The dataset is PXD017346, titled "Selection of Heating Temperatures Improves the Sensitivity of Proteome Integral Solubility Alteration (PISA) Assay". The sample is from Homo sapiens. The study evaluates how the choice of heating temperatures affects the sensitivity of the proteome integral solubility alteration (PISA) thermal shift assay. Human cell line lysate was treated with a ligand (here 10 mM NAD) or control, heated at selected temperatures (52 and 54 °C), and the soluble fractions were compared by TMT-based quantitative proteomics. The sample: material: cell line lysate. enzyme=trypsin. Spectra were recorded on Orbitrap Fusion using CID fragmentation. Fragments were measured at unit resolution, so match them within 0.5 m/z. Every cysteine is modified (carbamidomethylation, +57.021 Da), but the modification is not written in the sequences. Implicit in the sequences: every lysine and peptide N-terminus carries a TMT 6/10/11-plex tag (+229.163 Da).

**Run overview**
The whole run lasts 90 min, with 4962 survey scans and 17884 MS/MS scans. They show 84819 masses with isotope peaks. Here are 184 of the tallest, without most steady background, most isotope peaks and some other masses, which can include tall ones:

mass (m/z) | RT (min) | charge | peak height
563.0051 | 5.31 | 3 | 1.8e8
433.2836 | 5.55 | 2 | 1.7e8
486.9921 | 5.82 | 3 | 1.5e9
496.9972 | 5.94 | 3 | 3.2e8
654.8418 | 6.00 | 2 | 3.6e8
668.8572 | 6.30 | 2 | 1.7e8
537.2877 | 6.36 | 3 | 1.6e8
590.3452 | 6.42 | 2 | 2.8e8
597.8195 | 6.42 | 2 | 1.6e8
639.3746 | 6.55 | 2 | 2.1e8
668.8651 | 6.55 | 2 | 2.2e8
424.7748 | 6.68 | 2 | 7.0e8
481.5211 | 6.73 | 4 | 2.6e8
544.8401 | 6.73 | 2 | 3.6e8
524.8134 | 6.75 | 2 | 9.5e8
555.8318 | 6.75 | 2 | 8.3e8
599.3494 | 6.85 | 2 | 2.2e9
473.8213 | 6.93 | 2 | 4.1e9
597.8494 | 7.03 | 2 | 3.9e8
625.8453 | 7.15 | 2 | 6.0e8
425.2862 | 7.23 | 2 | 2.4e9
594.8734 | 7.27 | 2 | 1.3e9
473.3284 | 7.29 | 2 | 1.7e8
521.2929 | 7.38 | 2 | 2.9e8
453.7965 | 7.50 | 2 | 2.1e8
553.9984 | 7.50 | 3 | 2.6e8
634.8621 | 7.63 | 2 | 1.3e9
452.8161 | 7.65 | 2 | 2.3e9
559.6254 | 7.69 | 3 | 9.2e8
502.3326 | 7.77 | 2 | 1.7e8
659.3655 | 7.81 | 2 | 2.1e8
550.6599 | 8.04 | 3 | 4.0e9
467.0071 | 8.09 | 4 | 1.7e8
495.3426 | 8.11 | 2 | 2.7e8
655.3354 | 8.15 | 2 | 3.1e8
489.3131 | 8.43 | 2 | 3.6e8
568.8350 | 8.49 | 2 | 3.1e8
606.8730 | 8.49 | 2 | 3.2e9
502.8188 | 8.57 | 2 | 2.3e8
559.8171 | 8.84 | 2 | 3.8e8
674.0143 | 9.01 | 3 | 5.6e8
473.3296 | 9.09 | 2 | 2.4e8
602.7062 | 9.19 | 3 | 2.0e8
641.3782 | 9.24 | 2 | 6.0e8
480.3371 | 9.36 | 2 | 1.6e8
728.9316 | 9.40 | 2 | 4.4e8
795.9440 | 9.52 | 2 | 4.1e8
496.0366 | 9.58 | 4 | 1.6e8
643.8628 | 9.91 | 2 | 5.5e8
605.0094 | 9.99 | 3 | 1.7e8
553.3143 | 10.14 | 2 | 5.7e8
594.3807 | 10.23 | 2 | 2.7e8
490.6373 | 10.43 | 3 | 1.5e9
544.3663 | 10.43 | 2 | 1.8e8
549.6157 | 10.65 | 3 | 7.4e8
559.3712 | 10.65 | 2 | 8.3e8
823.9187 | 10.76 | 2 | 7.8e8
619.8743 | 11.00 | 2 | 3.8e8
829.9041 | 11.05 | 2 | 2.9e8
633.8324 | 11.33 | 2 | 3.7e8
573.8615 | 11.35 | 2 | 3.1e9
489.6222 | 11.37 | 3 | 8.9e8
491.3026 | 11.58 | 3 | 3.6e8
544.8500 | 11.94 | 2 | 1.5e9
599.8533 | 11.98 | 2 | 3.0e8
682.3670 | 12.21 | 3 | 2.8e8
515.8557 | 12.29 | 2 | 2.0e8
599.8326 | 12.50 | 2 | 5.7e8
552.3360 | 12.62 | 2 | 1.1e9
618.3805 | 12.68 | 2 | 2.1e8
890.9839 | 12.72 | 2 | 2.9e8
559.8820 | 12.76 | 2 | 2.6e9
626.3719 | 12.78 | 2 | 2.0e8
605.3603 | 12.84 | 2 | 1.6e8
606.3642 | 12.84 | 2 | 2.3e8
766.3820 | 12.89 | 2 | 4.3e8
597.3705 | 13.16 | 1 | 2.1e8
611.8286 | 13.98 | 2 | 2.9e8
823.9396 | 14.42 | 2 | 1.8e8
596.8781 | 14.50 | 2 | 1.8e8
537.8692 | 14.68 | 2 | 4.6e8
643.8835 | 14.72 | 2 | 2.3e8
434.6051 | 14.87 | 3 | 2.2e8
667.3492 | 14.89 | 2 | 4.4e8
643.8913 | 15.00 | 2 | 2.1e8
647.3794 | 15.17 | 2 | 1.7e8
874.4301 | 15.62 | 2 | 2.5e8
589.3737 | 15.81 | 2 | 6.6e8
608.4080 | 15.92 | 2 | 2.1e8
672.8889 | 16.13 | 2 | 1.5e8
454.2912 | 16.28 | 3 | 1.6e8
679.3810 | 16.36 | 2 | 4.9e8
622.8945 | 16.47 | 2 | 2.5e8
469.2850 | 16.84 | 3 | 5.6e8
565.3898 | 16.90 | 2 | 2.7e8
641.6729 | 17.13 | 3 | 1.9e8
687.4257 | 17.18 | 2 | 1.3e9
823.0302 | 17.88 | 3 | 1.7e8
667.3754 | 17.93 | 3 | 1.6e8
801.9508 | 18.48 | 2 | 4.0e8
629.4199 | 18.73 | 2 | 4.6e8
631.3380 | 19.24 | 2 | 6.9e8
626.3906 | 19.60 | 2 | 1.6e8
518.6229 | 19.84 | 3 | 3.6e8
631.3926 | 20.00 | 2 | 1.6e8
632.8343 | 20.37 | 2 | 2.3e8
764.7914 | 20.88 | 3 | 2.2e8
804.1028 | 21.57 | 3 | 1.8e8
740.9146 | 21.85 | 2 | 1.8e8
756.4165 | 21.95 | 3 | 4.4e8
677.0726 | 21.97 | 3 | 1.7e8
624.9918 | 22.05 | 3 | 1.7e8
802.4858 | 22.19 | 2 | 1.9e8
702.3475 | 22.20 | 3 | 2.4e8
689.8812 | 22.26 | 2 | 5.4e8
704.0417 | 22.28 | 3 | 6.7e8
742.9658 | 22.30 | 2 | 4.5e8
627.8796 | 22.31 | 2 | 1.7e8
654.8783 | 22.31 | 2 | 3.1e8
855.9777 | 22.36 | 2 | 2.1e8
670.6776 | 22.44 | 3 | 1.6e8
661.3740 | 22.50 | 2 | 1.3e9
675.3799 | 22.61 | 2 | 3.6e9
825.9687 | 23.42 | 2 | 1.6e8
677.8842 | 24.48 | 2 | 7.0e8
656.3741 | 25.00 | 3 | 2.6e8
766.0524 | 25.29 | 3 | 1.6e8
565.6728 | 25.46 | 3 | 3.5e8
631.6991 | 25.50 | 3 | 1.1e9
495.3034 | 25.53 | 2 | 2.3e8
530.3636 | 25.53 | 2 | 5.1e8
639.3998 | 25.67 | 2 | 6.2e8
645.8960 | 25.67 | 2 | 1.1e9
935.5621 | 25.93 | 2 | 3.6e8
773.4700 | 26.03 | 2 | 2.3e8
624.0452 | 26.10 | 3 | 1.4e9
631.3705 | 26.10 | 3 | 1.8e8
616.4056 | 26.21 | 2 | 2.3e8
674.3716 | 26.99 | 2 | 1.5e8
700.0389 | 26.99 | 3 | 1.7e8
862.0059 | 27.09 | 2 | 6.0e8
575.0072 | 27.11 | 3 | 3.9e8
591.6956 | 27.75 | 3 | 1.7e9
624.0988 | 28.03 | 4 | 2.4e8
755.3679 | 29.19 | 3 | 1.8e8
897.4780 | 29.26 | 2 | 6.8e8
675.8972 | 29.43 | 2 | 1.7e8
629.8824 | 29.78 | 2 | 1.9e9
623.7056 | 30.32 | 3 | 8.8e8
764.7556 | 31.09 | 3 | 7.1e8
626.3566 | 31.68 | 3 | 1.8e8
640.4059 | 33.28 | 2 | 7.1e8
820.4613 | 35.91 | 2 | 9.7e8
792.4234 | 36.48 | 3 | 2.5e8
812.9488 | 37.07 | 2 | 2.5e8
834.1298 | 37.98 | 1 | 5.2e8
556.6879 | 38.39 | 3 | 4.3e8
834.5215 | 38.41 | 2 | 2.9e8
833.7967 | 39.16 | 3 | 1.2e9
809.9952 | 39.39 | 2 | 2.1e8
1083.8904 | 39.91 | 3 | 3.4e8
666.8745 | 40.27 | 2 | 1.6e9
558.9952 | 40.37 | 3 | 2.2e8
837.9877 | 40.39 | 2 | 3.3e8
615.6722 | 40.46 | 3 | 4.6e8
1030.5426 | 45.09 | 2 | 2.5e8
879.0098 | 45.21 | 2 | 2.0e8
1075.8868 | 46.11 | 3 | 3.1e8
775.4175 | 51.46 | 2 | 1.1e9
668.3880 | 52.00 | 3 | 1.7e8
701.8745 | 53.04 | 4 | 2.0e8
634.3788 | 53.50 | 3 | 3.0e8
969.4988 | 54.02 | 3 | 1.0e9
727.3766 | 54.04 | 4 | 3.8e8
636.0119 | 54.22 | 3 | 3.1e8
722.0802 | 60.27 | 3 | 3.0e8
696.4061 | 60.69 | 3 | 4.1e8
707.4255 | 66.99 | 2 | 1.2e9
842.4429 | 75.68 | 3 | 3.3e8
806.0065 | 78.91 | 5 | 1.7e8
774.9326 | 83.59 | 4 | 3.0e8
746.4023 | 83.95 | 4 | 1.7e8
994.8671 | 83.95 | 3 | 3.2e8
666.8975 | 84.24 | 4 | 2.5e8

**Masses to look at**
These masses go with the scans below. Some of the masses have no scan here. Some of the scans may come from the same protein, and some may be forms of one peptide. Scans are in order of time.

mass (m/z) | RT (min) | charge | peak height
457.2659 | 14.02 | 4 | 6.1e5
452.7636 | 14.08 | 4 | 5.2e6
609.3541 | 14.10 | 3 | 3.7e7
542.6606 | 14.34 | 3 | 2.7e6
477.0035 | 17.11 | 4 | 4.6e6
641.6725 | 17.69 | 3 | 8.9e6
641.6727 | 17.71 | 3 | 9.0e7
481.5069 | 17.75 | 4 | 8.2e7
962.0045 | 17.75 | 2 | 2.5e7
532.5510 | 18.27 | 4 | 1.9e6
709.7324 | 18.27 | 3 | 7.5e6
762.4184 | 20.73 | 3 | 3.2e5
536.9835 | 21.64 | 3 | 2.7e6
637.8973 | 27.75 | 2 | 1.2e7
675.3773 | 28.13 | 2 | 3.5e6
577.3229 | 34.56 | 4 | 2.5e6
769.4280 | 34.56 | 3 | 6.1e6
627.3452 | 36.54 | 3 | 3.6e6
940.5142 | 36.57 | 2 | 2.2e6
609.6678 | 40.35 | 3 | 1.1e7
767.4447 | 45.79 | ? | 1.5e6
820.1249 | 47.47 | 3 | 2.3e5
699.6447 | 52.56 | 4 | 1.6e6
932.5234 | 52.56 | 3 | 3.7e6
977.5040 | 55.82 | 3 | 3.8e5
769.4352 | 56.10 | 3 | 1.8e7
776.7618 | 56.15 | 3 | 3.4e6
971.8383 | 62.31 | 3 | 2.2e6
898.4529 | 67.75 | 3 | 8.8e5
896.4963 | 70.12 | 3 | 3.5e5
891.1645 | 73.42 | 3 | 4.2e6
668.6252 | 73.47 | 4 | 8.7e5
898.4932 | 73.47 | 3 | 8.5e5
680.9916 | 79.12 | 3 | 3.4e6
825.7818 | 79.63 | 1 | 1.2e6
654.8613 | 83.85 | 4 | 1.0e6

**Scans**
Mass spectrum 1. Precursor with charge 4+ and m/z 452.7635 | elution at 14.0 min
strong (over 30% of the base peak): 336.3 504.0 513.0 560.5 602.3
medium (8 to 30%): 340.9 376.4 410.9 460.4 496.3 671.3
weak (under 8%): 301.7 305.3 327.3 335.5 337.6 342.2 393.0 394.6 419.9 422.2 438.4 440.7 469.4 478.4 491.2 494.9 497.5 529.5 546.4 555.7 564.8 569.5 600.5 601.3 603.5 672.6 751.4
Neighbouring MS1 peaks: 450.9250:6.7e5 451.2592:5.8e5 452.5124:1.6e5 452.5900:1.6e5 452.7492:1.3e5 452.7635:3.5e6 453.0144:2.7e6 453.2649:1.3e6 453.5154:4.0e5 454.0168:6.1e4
Identified fragments:
376.4: y1 +K
671.3: y4 +PS(-h2o)E
336.3: y4++
393.0: y5++ +I
529.5: y8++ +SVS
564.8: y9++ +A
600.5: y10++ +A
496.3: b2 +EH
305.3: b3++ +I
340.9: b4++ +A
419.9: b6++ +AS
469.4: b7++ +V
513.0: b8++ +S
569.5: b9++ +I
410.9: b6-H2O++
460.4: b7-H2O++
504.0: b8-H2O++
560.5: b9-H2O++
497.5: b2 isotope
Peptide: EHIAASVSIPS(-h2o)EK
Probability correct: 0.55
Close rivals: EHIAASVSIPSE(-h2o)K (0.25); EHIAAS(-h2o)VSIPSEK (0.05)
From: Large proline-rich protein BAG6 (BAG6, P46379)

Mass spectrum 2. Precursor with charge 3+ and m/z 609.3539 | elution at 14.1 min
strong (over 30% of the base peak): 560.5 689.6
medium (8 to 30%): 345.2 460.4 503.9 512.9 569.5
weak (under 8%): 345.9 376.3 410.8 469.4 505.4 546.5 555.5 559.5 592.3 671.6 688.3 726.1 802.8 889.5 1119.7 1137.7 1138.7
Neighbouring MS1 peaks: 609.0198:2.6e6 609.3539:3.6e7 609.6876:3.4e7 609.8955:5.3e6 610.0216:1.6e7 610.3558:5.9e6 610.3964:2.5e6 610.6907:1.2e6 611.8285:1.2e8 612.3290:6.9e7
Identified fragments:
376.3: y1 +K
505.4: y2 +E
592.3: y3 +S
689.6: y4 +P
345.2: y4++
889.5: y6 +SI
469.4: b7++
512.9: b8++ +S
1137.7: b9 +I
569.5: b9++
410.8: b6-H2O++
460.4: b7-H2O++
503.9: b8-H2O++
560.5: b9-H2O++
1138.7: b9 isotope
Peptide: EHIAASVSIPSEK
Probability correct: 0.99
From: Large proline-rich protein BAG6 (BAG6, P46379)

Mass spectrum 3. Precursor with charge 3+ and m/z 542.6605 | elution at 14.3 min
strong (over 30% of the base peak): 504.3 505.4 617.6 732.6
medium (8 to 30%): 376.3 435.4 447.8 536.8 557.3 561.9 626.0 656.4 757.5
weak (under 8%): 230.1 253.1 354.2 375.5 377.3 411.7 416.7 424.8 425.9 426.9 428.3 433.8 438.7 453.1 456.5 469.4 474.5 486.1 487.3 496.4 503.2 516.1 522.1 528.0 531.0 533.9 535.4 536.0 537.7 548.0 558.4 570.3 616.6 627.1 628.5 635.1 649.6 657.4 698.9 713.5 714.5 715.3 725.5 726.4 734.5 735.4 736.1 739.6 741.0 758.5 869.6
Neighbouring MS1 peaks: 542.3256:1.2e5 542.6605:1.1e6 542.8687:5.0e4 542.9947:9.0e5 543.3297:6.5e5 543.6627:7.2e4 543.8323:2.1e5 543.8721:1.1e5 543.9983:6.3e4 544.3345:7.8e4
Identified fragments:
376.3: y1 +K
504.3: y2 +Q
617.6: y3 +L
732.6: y4 +D
869.6: y5 +H
435.4: y5++
535.4: y7++ +VT
649.6: y9++ +VE
557.3: b3 +VVE
656.4: b4 +V
757.5: b5 +T
447.8: b6++ +H
505.4: b7++ +D
561.9: b8++ +L
626.0: b9++ +Q
487.3: y2-NH3
536.8: parent-H2O+++
377.3: y1 isotope
558.4: b3 isotope
657.4: b4 isotope
758.5: b5 isotope
Peptide: VVEVTHDLQK
Probability correct: 0.99
From: Serpin H1 (SERPINH1, P50454)

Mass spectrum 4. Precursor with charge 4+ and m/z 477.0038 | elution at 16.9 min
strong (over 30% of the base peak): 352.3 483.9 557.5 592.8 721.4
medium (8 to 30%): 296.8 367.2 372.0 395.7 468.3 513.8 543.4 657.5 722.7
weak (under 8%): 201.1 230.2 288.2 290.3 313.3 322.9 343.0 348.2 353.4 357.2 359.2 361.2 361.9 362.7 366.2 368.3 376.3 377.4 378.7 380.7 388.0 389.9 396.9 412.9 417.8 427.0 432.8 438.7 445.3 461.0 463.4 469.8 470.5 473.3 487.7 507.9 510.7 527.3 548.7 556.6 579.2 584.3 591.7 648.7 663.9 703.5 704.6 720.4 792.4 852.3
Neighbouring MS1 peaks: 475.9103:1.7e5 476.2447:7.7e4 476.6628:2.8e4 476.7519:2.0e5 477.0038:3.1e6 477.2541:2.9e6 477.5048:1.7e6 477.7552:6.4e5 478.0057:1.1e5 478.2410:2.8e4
Identified fragments:
445.3: y2 +S(-h2o)K
296.8: y3++ +F
721.4: y4 +E
470.5: y6++ +FA
663.9: y10++
367.2: b1 +H
427.0: b6++
483.9: b7++ +N
557.5: b8++ +F
592.8: b9++ +A
657.5: b10++ +E
703.5: y4-H2O
704.6: y4-H2O isotope
Peptide: HPDSSVNFAEFS(-h2o)K
Probability correct: 0.75
Close rivals: HPDSSVNFAE(-h2o)FSK (0.10)
From: High mobility group protein B2 (HMGB2, P26583)

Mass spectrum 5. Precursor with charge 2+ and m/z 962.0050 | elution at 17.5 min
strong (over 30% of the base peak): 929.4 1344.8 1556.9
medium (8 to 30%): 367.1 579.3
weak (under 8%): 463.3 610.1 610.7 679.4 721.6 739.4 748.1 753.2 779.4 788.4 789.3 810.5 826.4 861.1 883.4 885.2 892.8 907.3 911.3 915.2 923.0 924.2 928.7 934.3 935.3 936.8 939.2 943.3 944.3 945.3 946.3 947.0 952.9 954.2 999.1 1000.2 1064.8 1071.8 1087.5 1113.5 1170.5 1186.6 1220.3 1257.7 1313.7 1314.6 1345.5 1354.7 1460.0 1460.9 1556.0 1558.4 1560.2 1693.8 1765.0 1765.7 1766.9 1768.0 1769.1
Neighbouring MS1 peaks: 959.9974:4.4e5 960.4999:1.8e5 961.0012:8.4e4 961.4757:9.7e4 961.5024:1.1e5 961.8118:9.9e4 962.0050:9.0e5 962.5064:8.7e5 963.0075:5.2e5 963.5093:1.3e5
Identified fragments:
463.3: y2 +SK
739.4: y4 +EF
810.5: y5 +A
1257.7: y9
1344.8: y10 +S
1556.9: y12 +PD
367.1: b1 +H
579.3: b3 +PD
753.2: b5 +SS
1113.5: b8 +VNF
1313.7: b10 +AE
1314.6: b10 isotope
Peptide: HPDSSVNFAEFSK
Probability correct: 0.95
From: High mobility group protein B2 (HMGB2, P26583)

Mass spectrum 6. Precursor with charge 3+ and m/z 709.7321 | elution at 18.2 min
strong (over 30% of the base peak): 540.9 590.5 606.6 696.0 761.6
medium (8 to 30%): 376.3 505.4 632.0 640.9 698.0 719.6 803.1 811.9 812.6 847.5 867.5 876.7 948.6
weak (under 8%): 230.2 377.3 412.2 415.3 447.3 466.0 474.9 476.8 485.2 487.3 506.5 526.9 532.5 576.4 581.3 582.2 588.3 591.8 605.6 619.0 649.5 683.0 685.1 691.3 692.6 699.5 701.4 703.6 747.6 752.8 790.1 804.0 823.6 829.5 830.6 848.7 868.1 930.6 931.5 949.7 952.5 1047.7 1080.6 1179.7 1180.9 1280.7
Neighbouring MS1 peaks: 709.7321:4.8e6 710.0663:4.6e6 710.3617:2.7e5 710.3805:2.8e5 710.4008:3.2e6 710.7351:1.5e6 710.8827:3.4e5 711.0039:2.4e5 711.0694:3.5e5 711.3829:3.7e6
Identified fragments:
376.3: y1 +K
505.4: y2 +E
606.6: y3 +T
719.6: y4 +L
847.5: y5 +Q
948.6: y6 +T
1047.7: y7 +V
823.6: b5
412.2: b5++
952.5: b6 +E
476.8: b6++
1080.6: b7 +Q
540.9: b7++
1179.7: b8 +V
590.5: b8++
1280.7: b9 +T
640.9: b9++
761.6: b11++ +QL
811.9: b12++ +T
876.7: b13++ +E
487.3: y2-H2O
701.4: y4-H2O
829.5: y5-H2O
830.6: y5-NH3
930.6: y6-H2O
632.0: b9-H2O++
696.0: b10-H2O++
803.1: b12-H2O++
867.5: b13-H2O++
377.3: y1 isotope
506.5: y2 isotope
848.7: y5 isotope
949.7: y6 isotope
1180.9: b8 isotope
Peptide: NHTLQEQVTQLTEK
Probability correct: 0.99
From: Early endosome antigen 1 (EEA1, Q15075)

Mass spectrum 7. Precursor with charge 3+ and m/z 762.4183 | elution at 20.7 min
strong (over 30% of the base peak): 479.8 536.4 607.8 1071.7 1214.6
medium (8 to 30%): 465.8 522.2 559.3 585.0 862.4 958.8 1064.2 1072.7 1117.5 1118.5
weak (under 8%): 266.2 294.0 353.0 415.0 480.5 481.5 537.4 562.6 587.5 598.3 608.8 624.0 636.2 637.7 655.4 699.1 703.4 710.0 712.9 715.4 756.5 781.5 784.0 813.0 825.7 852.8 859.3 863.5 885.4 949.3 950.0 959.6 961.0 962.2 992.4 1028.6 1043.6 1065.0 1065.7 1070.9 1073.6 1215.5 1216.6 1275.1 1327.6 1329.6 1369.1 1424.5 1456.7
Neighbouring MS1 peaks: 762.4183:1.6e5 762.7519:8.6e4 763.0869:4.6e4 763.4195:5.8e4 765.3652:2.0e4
Identified fragments:
636.2: y5
862.4: y7 +PE
949.3: y8 +S
1117.5: y10 +PA
1214.6: y11 +P
607.8: y11++
1327.6: y12 +I
1456.7: y13 +E
587.5: b1 +K
958.8: b4 +LEE
479.8: b4++
1071.7: b5 +I
536.4: b5++
585.0: b6++ +P
825.7: b11++
559.3: y10++ or a1
863.5: y7 isotope
1072.7: b5 isotope
1118.5: y10 isotope
1215.5: y11 isotope
Peptide: KLEEIPPASPEMAQMR
Probability correct: 0.99
From: E1A-binding protein p400 (EP400, Q96L91) (or a close relative)

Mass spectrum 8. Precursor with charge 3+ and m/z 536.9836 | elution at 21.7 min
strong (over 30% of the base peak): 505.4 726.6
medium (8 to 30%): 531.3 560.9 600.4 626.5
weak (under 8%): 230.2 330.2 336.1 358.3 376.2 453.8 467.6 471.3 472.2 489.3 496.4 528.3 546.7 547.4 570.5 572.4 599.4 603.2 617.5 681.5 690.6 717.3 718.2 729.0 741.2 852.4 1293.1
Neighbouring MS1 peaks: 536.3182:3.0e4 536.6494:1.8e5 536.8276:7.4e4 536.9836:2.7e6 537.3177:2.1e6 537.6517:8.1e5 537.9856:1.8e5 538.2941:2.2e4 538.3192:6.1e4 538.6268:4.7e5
Identified fragments:
376.2: y1 +K
489.3: y2 +L
505.4: y7++
626.5: y9++ +IE
600.4: b3 +QIE
336.1: b4++ +A
560.9: b8++ or y8-H2O++
531.3: parent-H2O+++
Peptide: QIEALQGELK, carrying a sodium ion in place of a proton (+21.982 Da) at an undetermined site
Probability correct: 0.80
Close rivals: QGDSSLVFGIK (0.10)
From: Early endosome antigen 1 (EEA1, Q15075), if the peptide is right

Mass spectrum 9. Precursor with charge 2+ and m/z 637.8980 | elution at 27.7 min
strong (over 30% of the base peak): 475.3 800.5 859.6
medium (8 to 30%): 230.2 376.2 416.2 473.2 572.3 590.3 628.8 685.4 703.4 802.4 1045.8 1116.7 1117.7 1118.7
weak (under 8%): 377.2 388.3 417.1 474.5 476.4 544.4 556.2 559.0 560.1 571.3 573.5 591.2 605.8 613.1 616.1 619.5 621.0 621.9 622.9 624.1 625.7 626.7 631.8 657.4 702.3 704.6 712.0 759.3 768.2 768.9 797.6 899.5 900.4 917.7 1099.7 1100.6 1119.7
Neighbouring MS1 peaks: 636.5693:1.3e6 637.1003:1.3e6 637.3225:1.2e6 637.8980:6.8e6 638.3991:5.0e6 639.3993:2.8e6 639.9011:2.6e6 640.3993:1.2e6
Identified fragments:
376.2: y1 +K
475.3: y2 +V
590.3: y3 +D
703.4: y4 +I
802.4: y5 +V
859.6: y6 +G
416.2: b1 +W
473.2: b2 +G
572.3: b3 +V
685.4: b4 +I
800.5: b5 +D
899.5: b6 +V
388.3: a1
544.4: a3
628.8: parent-H2O++
377.2: y1 isotope
417.1: b1 isotope
476.4: y2 isotope
573.5: b3 isotope
591.2: y3 isotope
704.6: y4 isotope
900.4: b6 isotope
Peptide: WGVIDVK
Probability correct: 0.99
From: Cysteine and histidine-rich domain-containing protein 1 (CHORDC1, Q9UHD1)

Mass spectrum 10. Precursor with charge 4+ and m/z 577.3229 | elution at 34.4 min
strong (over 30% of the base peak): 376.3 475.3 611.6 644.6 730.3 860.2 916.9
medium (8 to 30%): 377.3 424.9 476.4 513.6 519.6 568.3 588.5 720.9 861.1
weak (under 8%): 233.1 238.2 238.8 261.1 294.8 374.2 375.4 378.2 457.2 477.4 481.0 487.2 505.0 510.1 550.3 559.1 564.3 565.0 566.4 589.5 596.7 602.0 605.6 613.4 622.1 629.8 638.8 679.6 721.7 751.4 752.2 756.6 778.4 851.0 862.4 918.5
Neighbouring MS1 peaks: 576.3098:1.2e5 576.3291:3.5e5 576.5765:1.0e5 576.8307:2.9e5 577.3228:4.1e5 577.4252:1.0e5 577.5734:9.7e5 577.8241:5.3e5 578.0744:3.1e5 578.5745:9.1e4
Identified fragments:
376.3: y1 +K
475.3: y2 +V
238.2: y2++
588.5: y3 +L
294.8: y3++
424.9: y5++ +PY
568.3: y12+++
605.6: b3 +VIY
679.6: b9++
730.3: b10++ +T
860.2: b12++ +PY
916.9: b13++ +L
720.9: b10-H2O++
377.3: y1 isotope
476.4: y2 isotope
589.5: y3 isotope
Peptide: VIYHLDEEETPYLVK
Probability correct: 0.99
From: Segment polarity protein dishevelled homolog DVL-2 (DVL2, O14641)

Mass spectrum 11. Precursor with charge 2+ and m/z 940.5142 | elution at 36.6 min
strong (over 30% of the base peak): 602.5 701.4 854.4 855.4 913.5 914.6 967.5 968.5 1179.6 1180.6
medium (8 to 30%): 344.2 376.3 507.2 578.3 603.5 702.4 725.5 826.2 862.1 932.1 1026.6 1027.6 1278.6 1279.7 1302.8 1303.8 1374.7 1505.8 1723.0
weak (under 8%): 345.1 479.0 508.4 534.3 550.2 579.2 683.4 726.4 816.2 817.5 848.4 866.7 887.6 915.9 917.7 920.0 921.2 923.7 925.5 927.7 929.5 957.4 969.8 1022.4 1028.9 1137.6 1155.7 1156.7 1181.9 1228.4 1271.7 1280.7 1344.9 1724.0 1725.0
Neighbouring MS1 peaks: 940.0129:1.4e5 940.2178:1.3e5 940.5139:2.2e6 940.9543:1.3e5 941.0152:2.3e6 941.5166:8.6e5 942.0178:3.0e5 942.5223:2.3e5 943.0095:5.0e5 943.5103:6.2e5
Identified fragments:
376.3: y1 +K
602.5: y3 +PE
701.4: y4 +V
913.5: y6 +PD
1026.6: y7 +I
1155.7: y8 +E
1302.8: y9 +F
344.2: b1 +N
507.2: b2 +Y
578.3: b3 +A
725.5: b4 +F
854.4: b5 +E
967.5: b6 +I
1179.6: b8 +PD
1278.6: b9 +V
683.4: y4-H2O
1137.6: y8-H2O
550.2: a3
508.4: b2 isotope
579.2: b3 isotope
603.5: y3 isotope
702.4: y4 isotope
726.4: b4 isotope
855.4: b5 isotope
914.6: y6 isotope
968.5: b6 isotope
1303.8: y9 isotope
Peptide: NYAFEIPDVPEK
Probability correct: 0.99
From: DNA polymerase alpha catalytic subunit (POLA1, P09884)

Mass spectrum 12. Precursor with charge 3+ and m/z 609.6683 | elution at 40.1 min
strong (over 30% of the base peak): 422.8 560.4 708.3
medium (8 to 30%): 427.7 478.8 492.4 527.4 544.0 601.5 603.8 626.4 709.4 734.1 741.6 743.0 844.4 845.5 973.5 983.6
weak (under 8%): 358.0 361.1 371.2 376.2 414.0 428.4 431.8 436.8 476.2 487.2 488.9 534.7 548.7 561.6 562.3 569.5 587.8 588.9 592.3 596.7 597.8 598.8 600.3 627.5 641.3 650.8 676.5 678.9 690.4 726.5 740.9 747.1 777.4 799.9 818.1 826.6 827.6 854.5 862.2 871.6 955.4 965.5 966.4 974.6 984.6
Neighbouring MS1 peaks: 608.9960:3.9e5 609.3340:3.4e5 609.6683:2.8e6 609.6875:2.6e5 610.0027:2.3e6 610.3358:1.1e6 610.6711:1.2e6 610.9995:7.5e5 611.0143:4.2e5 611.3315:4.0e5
Identified fragments:
361.1: y3 +SVR
476.2: y4 +D
690.4: y6 +T(-h2o)M
844.4: y8 +PG
422.8: y8++
973.5: y9 +E
544.0: y10++ +L
601.5: y11++ +D
527.4: b3 +AIL
626.4: b4 +V
741.6: b5 +D
854.5: b6 +L
427.7: b6++
983.6: b7 +E
492.4: b7++
734.1: b12++
777.4: b13++ +S
560.4: b9-H2O++
603.8: parent-H2O+++
627.5: b4 isotope
845.5: y8 isotope
974.6: y9 isotope
984.6: b7 isotope
Peptide: AILVDLEPGT(-h2o)MDSVR
Probability correct: 0.80
Close rivals: AILVDLEPGTMD(-h2o)SVR (0.05)
From: Tubulin beta chain (TUBB, P07437) (or a close relative)

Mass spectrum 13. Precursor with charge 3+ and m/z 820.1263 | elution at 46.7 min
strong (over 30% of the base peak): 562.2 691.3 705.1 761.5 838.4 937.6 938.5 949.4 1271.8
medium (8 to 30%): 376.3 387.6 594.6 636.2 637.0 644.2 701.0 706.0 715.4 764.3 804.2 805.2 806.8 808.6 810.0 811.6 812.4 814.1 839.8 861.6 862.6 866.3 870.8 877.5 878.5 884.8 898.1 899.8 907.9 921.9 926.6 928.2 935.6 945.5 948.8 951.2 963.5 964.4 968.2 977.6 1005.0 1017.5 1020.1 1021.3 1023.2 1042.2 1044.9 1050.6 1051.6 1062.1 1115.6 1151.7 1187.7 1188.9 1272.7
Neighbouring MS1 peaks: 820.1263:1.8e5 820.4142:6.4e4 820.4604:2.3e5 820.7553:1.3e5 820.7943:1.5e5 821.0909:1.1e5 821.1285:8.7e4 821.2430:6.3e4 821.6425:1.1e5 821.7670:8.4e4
Identified fragments:
376.3: y1 +K
562.2: y3 +GE
691.3: y4 +E
838.4: y5 +F
937.6: y6 +V
1050.6: y7 +I
1187.7: y8 +H
701.0: y10++ +NV
907.9: y14++
945.5: b7
1271.8: b10 +LNV
705.1: b11++ +H
761.5: b12++ +I
884.8: b14++ +VF
949.4: b15++ +E
977.6: b16++ +G
1042.2: b17++ +E
938.5: y6 isotope
1051.6: y7 isotope
1188.9: y8 isotope
1272.7: b10 isotope
Peptide: VEAN(deam)STLLNVHIVFEGEK
Probability correct: 0.95
From: Cysteine and histidine-rich domain-containing protein 1 (CHORDC1, Q9UHD1)

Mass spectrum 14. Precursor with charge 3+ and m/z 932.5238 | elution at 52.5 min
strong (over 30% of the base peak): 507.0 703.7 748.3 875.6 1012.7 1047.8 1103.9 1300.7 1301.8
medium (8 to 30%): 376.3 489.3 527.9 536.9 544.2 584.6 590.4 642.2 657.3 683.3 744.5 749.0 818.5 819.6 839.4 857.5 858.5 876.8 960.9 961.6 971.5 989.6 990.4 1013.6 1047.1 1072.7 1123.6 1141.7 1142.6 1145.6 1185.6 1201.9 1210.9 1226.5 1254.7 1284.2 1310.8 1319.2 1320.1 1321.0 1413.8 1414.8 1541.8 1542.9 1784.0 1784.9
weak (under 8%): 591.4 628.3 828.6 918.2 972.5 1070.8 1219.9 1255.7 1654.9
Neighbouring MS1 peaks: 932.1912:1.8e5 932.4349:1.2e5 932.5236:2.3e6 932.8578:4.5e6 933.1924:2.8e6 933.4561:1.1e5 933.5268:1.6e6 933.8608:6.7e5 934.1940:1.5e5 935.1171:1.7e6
Identified fragments:
376.3: y1 +K
489.3: y2 +L
590.4: y3 +T
703.7: y4 +I
818.5: y5 +D
875.6: y6 +G
1012.7: y7 +H
507.0: y7++
1141.7: y8 +E
1254.7: y9 +L
628.3: y9++
748.3: y11++ +LQ
1226.5: y20++
544.2: b3 +DAQ
657.3: b4 +L
744.5: b5 +S
857.5: b6 +L
971.5: b7 +N
1072.7: b8 +T
536.9: b8++
1185.6: b9 +L
1300.7: b10 +D
1413.8: b11 +L
1541.8: b12 +Q
1654.9: b13 +L
1784.0: b14 +E
989.6: b16++ +HG
1047.1: b17++ +D
1103.9: b18++ +I
1210.9: b20++ +TL
1123.6: y8-H2O
839.4: b6-H2O
1201.9: b20-H2O++
1145.6: b19-NH3++ or b19-H2O++
591.4: y3 isotope
819.6: y5 isotope
876.8: y6 isotope
972.5: b7 isotope
1013.6: y7 isotope
1142.6: y8 isotope
1255.7: y9 isotope
1301.8: b10 isotope
1414.8: b11 isotope
1542.9: b12 isotope
1784.9: b14 isotope
Peptide: DAQLSLNTLDLQLEHGDITLK
Probability correct: 0.99
From: N-acetylglucosamine-1-phosphotransferase subunits alpha/beta (GNPTAB, Q3T906)

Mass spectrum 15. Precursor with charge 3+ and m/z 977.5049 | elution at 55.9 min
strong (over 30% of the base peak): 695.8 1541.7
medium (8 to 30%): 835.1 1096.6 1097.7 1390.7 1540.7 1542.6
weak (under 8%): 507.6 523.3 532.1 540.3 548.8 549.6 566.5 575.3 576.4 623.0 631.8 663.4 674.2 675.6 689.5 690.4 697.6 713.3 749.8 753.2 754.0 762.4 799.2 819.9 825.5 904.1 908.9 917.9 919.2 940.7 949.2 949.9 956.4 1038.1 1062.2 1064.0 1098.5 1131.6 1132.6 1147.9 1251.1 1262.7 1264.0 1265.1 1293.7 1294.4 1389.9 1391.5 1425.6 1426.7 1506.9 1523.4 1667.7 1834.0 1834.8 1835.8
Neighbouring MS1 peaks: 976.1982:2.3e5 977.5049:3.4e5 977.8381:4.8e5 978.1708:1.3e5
Identified fragments:
523.3: y2 +M(ox)K
1096.6: y7
548.8: y7++
695.8: y10++ +PPV
1667.7: y12 +YD
1262.7: b9
1425.6: b10 +Y
713.3: b10++
1540.7: b11 +D
825.5: y12-H2O++
1131.6: b8-H2O
1132.6: b8-NH3
1426.7: b10 isotope
Peptide: SQEDPYLSIYDPPVPDFTIM(ox)K isolated at M+1
Probability correct: 0.90
From: Mannose-6-phosphate isomerase (MPI, P34949)

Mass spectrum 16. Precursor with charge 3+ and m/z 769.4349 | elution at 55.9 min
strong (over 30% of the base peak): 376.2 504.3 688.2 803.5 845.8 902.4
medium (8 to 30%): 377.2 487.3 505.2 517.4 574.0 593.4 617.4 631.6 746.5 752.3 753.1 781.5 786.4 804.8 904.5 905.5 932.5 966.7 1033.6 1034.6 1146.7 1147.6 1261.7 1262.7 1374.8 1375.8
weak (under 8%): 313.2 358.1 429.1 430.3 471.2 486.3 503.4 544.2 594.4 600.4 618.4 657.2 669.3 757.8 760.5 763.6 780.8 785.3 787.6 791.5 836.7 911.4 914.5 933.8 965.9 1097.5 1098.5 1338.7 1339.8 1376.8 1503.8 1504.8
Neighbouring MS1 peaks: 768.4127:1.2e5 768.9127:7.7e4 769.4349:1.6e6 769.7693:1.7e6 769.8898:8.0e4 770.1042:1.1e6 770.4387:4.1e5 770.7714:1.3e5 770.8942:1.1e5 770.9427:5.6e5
Identified fragments:
376.2: y1 +K
504.3: y2 +Q
617.4: y3 +L
746.5: y4 +E
803.5: y5 +G
932.5: y6 +E
430.3: b2 +SI
593.4: b3 +Y
791.5: b5 +PT
904.5: b6 +L
1033.6: b7 +E
517.4: b7++
1146.7: b8 +I
574.0: b8++
1261.7: b9 +D
631.6: b9++
1374.8: b10 +I
688.2: b10++
1503.8: b11 +E
752.3: b11++
845.8: b13++ +GE
902.4: b14++ +L
486.3: y2-H2O
487.3: y2-NH3
600.4: y3-NH3
786.4: y5-NH3
914.5: y6-H2O
377.2: y1 isotope
505.2: y2 isotope
594.4: b3 isotope
618.4: y3 isotope
905.5: b6 isotope
1034.6: b7 isotope
1147.6: b8 isotope
1262.7: b9 isotope
1375.8: b10 isotope
1504.8: b11 isotope
Peptide: SIYPTLEIDIEGELQK
Probability correct: 0.99
From: Adenylosuccinate synthetase isozyme 2 (ADSS2, P30520)

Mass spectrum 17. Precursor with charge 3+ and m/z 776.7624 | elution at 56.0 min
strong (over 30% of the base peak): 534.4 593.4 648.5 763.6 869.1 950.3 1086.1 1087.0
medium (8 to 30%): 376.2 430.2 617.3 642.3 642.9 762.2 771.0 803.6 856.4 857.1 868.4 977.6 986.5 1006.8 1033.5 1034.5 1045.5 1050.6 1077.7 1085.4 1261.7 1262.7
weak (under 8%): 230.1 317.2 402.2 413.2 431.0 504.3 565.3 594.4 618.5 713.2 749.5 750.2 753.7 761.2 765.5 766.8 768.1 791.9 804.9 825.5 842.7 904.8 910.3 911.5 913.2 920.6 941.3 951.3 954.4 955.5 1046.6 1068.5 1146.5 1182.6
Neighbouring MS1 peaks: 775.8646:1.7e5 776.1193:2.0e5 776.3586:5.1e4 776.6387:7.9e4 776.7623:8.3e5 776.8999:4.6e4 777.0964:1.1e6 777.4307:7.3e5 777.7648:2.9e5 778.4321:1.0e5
Against scan 16, this peptide measures about 21.98 Da heavier. The peaks in common include that scan's b2, b3, b7, b8, b9, y1, y2 and y3. Moved by the same mass, divided by the ion's charge: that scan's b13++ to 856.4, b14++ to 913.2, y5 to 825.5, y6 to 954.4.
Identified fragments:
376.2: y1 +K
504.3: y2 +Q
617.3: y3 +L
825.5: y5 +GE(na)
954.4: y6 +E
534.4: y7++ +I
1182.6: y8 +D
648.5: y9++ +I
713.2: y10++ +E
868.4: y13++ +PTL
950.3: y14++ +Y
1006.8: y15++ +I
317.2: b1 +S
430.2: b2 +I
593.4: b3 +Y
1033.5: b7
1146.5: b8 +I
1261.7: b9 +D
856.4: b13++
913.2: b14++ +L
1050.6: y7-NH3
402.2: a2
771.0: parent-H2O+++
594.4: b3 isotope
618.5: y3 isotope
955.5: y6 isotope
1034.5: b7 isotope
1262.7: b9 isotope
Peptide: SIYPTLEIDIEGELQK with a sodium ion in place of a proton (+21.982 Da); the site is not settled
Probability correct: 0.90
From: Adenylosuccinate synthetase isozyme 2 (ADSS2, P30520)

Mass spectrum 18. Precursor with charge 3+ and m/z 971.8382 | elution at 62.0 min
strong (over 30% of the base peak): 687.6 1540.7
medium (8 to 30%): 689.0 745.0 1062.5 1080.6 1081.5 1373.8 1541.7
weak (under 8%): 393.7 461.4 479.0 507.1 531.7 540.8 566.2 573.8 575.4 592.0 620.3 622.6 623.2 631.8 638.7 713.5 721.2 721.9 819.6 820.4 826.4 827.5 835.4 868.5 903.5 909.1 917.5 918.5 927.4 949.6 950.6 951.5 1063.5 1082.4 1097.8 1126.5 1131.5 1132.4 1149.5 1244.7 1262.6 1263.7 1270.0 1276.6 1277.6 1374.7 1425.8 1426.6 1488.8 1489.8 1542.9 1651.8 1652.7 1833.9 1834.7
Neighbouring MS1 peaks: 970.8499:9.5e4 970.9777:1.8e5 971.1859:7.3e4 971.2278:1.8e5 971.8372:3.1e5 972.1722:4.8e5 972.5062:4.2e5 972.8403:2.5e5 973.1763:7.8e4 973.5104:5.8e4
Identified fragments:
620.3: y3 +IMK
868.5: y5 +FT
1080.6: y7 +PD
540.8: y7++
1276.6: y9 +PV
1373.8: y10 +P
687.6: y10++
1488.8: y11 +D
745.0: y11++
1651.8: y12 +Y
826.4: y12++
1062.5: b7
1149.5: b8 +S
1262.6: b9 +I
1425.8: b10 +Y
713.5: b10++
1540.7: b11 +D
1833.9: b14 +PPV
1131.5: b8-H2O
1081.5: y7 isotope
1263.7: b9 isotope
1374.7: y10 isotope
1489.8: y11 isotope
1541.7: b11 isotope
1652.7: y12 isotope
1834.7: b14 isotope
Peptide: SQEDPYLSIYDPPVPDFTIMK
Probability correct: 0.99
From: Mannose-6-phosphate isomerase (MPI, P34949)

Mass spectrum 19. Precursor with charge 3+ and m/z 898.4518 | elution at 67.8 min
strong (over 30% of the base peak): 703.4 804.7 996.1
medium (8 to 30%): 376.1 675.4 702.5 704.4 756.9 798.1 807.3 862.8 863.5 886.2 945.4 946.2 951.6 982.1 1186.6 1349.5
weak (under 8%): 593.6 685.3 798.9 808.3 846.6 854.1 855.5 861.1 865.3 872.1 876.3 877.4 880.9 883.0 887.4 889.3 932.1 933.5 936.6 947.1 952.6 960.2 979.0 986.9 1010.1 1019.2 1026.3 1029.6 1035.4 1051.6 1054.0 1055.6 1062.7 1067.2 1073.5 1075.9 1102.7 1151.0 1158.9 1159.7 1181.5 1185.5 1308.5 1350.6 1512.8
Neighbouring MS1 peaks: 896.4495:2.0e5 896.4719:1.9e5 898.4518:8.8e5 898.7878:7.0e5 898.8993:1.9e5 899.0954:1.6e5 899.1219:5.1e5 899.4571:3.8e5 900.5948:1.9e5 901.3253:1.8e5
Identified fragments:
376.1: y1 +K
703.4: y4 +PTE
804.7: y5 +T
951.6: y6 +F
1181.5: y8 +TE
1073.5: b6
1186.6: b7 +L
1349.5: b8 +Y
675.4: b8++
1512.8: b9 +Y
756.9: b9++
807.3: b10++ +T
945.4: b12++ +EF
996.1: b13++ +T
1159.7: b16++ +PTE
933.5: y6-H2O
862.8: b11-H2O++
704.4: y4 isotope
952.6: y6 isotope
1350.6: b8 isotope
Peptide: DW(diox)SFYLLYYTEFTPTEK
Probability correct: 0.80
From: Beta-2-microglobulin (B2M, P61769), if the peptide is right

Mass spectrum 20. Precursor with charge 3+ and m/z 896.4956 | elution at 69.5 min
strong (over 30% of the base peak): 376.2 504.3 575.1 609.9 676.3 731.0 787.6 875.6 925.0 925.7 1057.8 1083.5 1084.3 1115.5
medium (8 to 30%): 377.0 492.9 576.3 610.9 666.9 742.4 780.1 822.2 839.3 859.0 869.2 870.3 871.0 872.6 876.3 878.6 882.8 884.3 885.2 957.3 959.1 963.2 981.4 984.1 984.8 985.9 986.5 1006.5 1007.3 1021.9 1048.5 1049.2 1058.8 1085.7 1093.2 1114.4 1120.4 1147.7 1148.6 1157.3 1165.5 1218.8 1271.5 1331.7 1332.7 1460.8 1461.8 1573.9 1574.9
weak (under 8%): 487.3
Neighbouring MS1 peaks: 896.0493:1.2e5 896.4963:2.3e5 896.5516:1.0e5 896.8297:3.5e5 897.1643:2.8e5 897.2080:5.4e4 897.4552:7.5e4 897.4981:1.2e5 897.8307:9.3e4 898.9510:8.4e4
Identified fragments:
376.2: y1 +K
504.3: y2 +Q
575.1: y3 +A
676.3: y4 +T
839.3: y5 +Y
986.5: y6 +M(ox)
1114.4: y7 +Q
742.4: b5
492.9: b7++ +EI
609.9: b9++ +YA
1331.7: b10 +L
666.9: b10++
1460.8: b11 +E
731.0: b11++
1573.9: b12 +I
787.6: b12++
925.0: b14++ +QM(ox)
1006.5: b15++ +Y
487.3: y2-NH3
1083.5: b17-H2O++
1147.7: b8 or b18-H2O++
377.0: y1 isotope
576.3: y3 isotope
1332.7: b10 isotope
1461.8: b11 isotope
1574.9: b12 isotope
Peptide: GTQLLEIYALEIQM(ox)YTAQK
Probability correct: 0.99
From: COP9 signalosome complex subunit 2 (COPS2, P61201)

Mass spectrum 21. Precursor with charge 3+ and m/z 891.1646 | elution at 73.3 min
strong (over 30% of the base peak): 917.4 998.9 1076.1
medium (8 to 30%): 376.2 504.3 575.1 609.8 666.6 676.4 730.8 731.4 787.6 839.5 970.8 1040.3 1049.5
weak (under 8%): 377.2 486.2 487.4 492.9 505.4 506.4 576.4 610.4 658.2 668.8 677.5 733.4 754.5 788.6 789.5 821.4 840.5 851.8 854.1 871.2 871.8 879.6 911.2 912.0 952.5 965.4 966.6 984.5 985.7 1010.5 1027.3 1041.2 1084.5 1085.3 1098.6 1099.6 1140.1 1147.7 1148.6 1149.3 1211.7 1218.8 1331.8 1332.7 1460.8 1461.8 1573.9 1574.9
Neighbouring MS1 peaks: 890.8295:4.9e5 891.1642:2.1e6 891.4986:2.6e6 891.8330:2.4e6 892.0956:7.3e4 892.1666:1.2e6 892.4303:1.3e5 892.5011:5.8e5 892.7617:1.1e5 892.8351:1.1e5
Compared with scan 20, this peptide measures about 15.99 Da lighter. The peaks in common include scan 20's b11, b11++, b12, b12++, y1, y2, y4 and y5. Moved by the same mass, divided by the ion's charge: scan 20's b14++ to 917.4, b15++ to 998.9, y7 to 1098.6.
Identified fragments:
376.2: y1 +K
504.3: y2 +Q
676.4: y4 +TA
839.5: y5 +Y
1098.6: y7 +QM
1211.7: y8 +I
984.5: b7
1147.7: b8 +Y
609.8: b9++ +A
1331.8: b10 +L
666.6: b10++
1460.8: b11 +E
731.4: b11++
1573.9: b12 +I
787.6: b12++
917.4: b14++ +QM
998.9: b15++ +Y
1049.5: b16++ +T
487.4: y2-NH3
821.4: y5-H2O
952.5: y6-H2O
966.6: b7-H2O
1040.3: b16-H2O++
1076.1: b17-H2O++
377.2: y1 isotope
505.4: y2 isotope
677.5: y4 isotope
840.5: y5 isotope
985.7: b7 isotope
1099.6: y7 isotope
1332.7: b10 isotope
1461.8: b11 isotope
1574.9: b12 isotope
Peptide: GTQLLEIYALEIQMYTAQK
Probability correct: 0.99
From: COP9 signalosome complex subunit 2 (COPS2, P61201)

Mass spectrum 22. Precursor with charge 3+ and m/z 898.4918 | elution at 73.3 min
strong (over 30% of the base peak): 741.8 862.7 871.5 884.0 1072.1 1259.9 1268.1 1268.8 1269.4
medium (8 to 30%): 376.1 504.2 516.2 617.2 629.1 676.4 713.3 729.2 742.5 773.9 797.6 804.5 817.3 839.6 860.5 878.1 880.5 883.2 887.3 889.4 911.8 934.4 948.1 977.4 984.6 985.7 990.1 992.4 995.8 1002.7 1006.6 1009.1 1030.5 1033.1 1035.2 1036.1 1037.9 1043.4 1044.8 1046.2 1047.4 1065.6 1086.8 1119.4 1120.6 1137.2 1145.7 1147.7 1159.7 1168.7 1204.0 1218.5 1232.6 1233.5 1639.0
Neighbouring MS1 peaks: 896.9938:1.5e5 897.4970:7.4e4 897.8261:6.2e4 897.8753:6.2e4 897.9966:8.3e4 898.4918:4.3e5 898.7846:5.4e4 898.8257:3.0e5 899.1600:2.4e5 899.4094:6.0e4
Identified fragments: no assignments
Peptide: no reliable match

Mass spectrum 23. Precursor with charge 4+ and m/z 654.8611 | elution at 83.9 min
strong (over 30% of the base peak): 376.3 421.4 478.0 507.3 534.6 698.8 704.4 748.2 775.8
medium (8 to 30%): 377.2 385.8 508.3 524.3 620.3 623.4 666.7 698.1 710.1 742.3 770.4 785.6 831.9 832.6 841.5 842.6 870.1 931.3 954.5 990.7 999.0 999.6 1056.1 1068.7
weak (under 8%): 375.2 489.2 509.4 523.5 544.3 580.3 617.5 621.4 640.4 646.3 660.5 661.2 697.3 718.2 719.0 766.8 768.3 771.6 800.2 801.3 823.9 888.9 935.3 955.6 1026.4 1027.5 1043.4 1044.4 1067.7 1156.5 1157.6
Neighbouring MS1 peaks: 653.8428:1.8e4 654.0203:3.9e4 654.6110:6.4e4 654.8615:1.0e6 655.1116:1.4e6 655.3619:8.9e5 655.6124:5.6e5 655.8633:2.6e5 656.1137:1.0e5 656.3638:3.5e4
Identified fragments:
376.3: y1 +K
507.3: y2 +M
620.3: y3 +L
375.2: y4++ +E
775.8: y11++
831.9: y12++ +L
544.3: b3 +NEA
770.4: b5 +LI
385.8: b5++
841.5: b6 +A
421.4: b6++
954.5: b7 +L
478.0: b7++
1067.7: b8 +L
870.1: b14++
999.0: b16++ +EE
489.2: y2-H2O
640.4: b4-NH3
377.2: y1 isotope
508.3: y2 isotope
621.4: y3 isotope
771.6: b5 isotope
842.6: b6 isotope
955.6: b7 isotope
Peptide: NEALIALLNEGEELEELMK
Probability correct: 0.99
From: Plastin-1 (PLS1, Q14651)

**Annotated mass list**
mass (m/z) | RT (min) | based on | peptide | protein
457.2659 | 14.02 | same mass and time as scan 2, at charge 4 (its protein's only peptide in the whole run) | EHIAASVSIPSEK | BAG6 (rests on one peptide)
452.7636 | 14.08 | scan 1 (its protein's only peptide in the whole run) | EHIAASVSIPS(-h2o)EK (site uncertain) | BAG6 (rests on one peptide)
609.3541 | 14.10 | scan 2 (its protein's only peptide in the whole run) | EHIAASVSIPSEK | BAG6 (rests on one peptide)
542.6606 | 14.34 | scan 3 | VVEVTHDLQK | SERPINH1
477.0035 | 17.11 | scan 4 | HPDSSVNFAEFS(-h2o)K (site uncertain) | HMGB2
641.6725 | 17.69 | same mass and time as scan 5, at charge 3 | HPDSSVNFAEFSK | HMGB2
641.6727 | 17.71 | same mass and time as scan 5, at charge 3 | HPDSSVNFAEFSK | HMGB2
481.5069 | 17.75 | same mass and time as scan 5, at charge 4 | HPDSSVNFAEFSK | HMGB2
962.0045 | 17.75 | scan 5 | HPDSSVNFAEFSK | HMGB2
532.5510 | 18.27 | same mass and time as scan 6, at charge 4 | NHTLQEQVTQLTEK | EEA1
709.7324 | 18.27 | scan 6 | NHTLQEQVTQLTEK | EEA1
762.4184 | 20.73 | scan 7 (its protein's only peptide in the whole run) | KLEEIPPASPEMAQMR | EP400 (or a close relative) (rests on one peptide)
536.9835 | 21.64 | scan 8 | QIEALQGELK plus a sodium ion in place of a proton (+21.982 Da), site not determined (uncertain) | EEA1, if the peptide is right
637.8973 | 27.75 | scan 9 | WGVIDVK | CHORDC1
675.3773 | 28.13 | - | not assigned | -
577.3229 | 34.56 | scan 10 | VIYHLDEEETPYLVK | DVL2
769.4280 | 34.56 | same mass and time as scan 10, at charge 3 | VIYHLDEEETPYLVK | DVL2
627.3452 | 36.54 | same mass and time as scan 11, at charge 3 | NYAFEIPDVPEK | POLA1
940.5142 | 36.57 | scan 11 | NYAFEIPDVPEK | POLA1
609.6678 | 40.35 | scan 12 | AILVDLEPGT(-h2o)MDSVR (site uncertain) | TUBB (or a close relative)
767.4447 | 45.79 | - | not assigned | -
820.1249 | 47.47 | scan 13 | VEAN(deam)STLLNVHIVFEGEK | CHORDC1
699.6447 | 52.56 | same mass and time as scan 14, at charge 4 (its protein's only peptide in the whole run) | DAQLSLNTLDLQLEHGDITLK | GNPTAB (rests on one peptide)
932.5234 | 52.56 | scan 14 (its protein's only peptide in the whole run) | DAQLSLNTLDLQLEHGDITLK | GNPTAB (rests on one peptide)
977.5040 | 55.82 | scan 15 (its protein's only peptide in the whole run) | SQEDPYLSIYDPPVPDFTIM(ox)K isolated at M+1 | MPI (rests on one peptide)
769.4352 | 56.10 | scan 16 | SIYPTLEIDIEGELQK | ADSS2
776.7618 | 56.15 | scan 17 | SIYPTLEIDIEGELQK, carrying a sodium ion in place of a proton (+21.982 Da) at an undetermined site | ADSS2
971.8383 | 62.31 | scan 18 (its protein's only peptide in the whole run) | SQEDPYLSIYDPPVPDFTIMK | MPI (rests on one peptide)
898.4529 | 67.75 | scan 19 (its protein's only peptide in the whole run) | DW(diox)SFYLLYYTEFTPTEK (uncertain) | B2M, if the peptide is right (rests on one peptide)
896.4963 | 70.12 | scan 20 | GTQLLEIYALEIQM(ox)YTAQK | COPS2
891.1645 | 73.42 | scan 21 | GTQLLEIYALEIQMYTAQK | COPS2
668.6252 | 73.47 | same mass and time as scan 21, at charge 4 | GTQLLEIYALEIQMYTAQK | COPS2
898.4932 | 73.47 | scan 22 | not assigned | -
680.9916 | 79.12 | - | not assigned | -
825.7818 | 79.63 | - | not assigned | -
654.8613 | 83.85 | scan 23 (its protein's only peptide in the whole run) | NEALIALLNEGEELEELMK | PLS1 (rests on one peptide)

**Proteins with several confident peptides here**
- Scans 9 and 13: 2 peptides of Cysteine and histidine-rich domain-containing protein 1 (CHORDC1, Q9UHD1). These scans cover residues 257-274 and 283-289 of its 332 residues.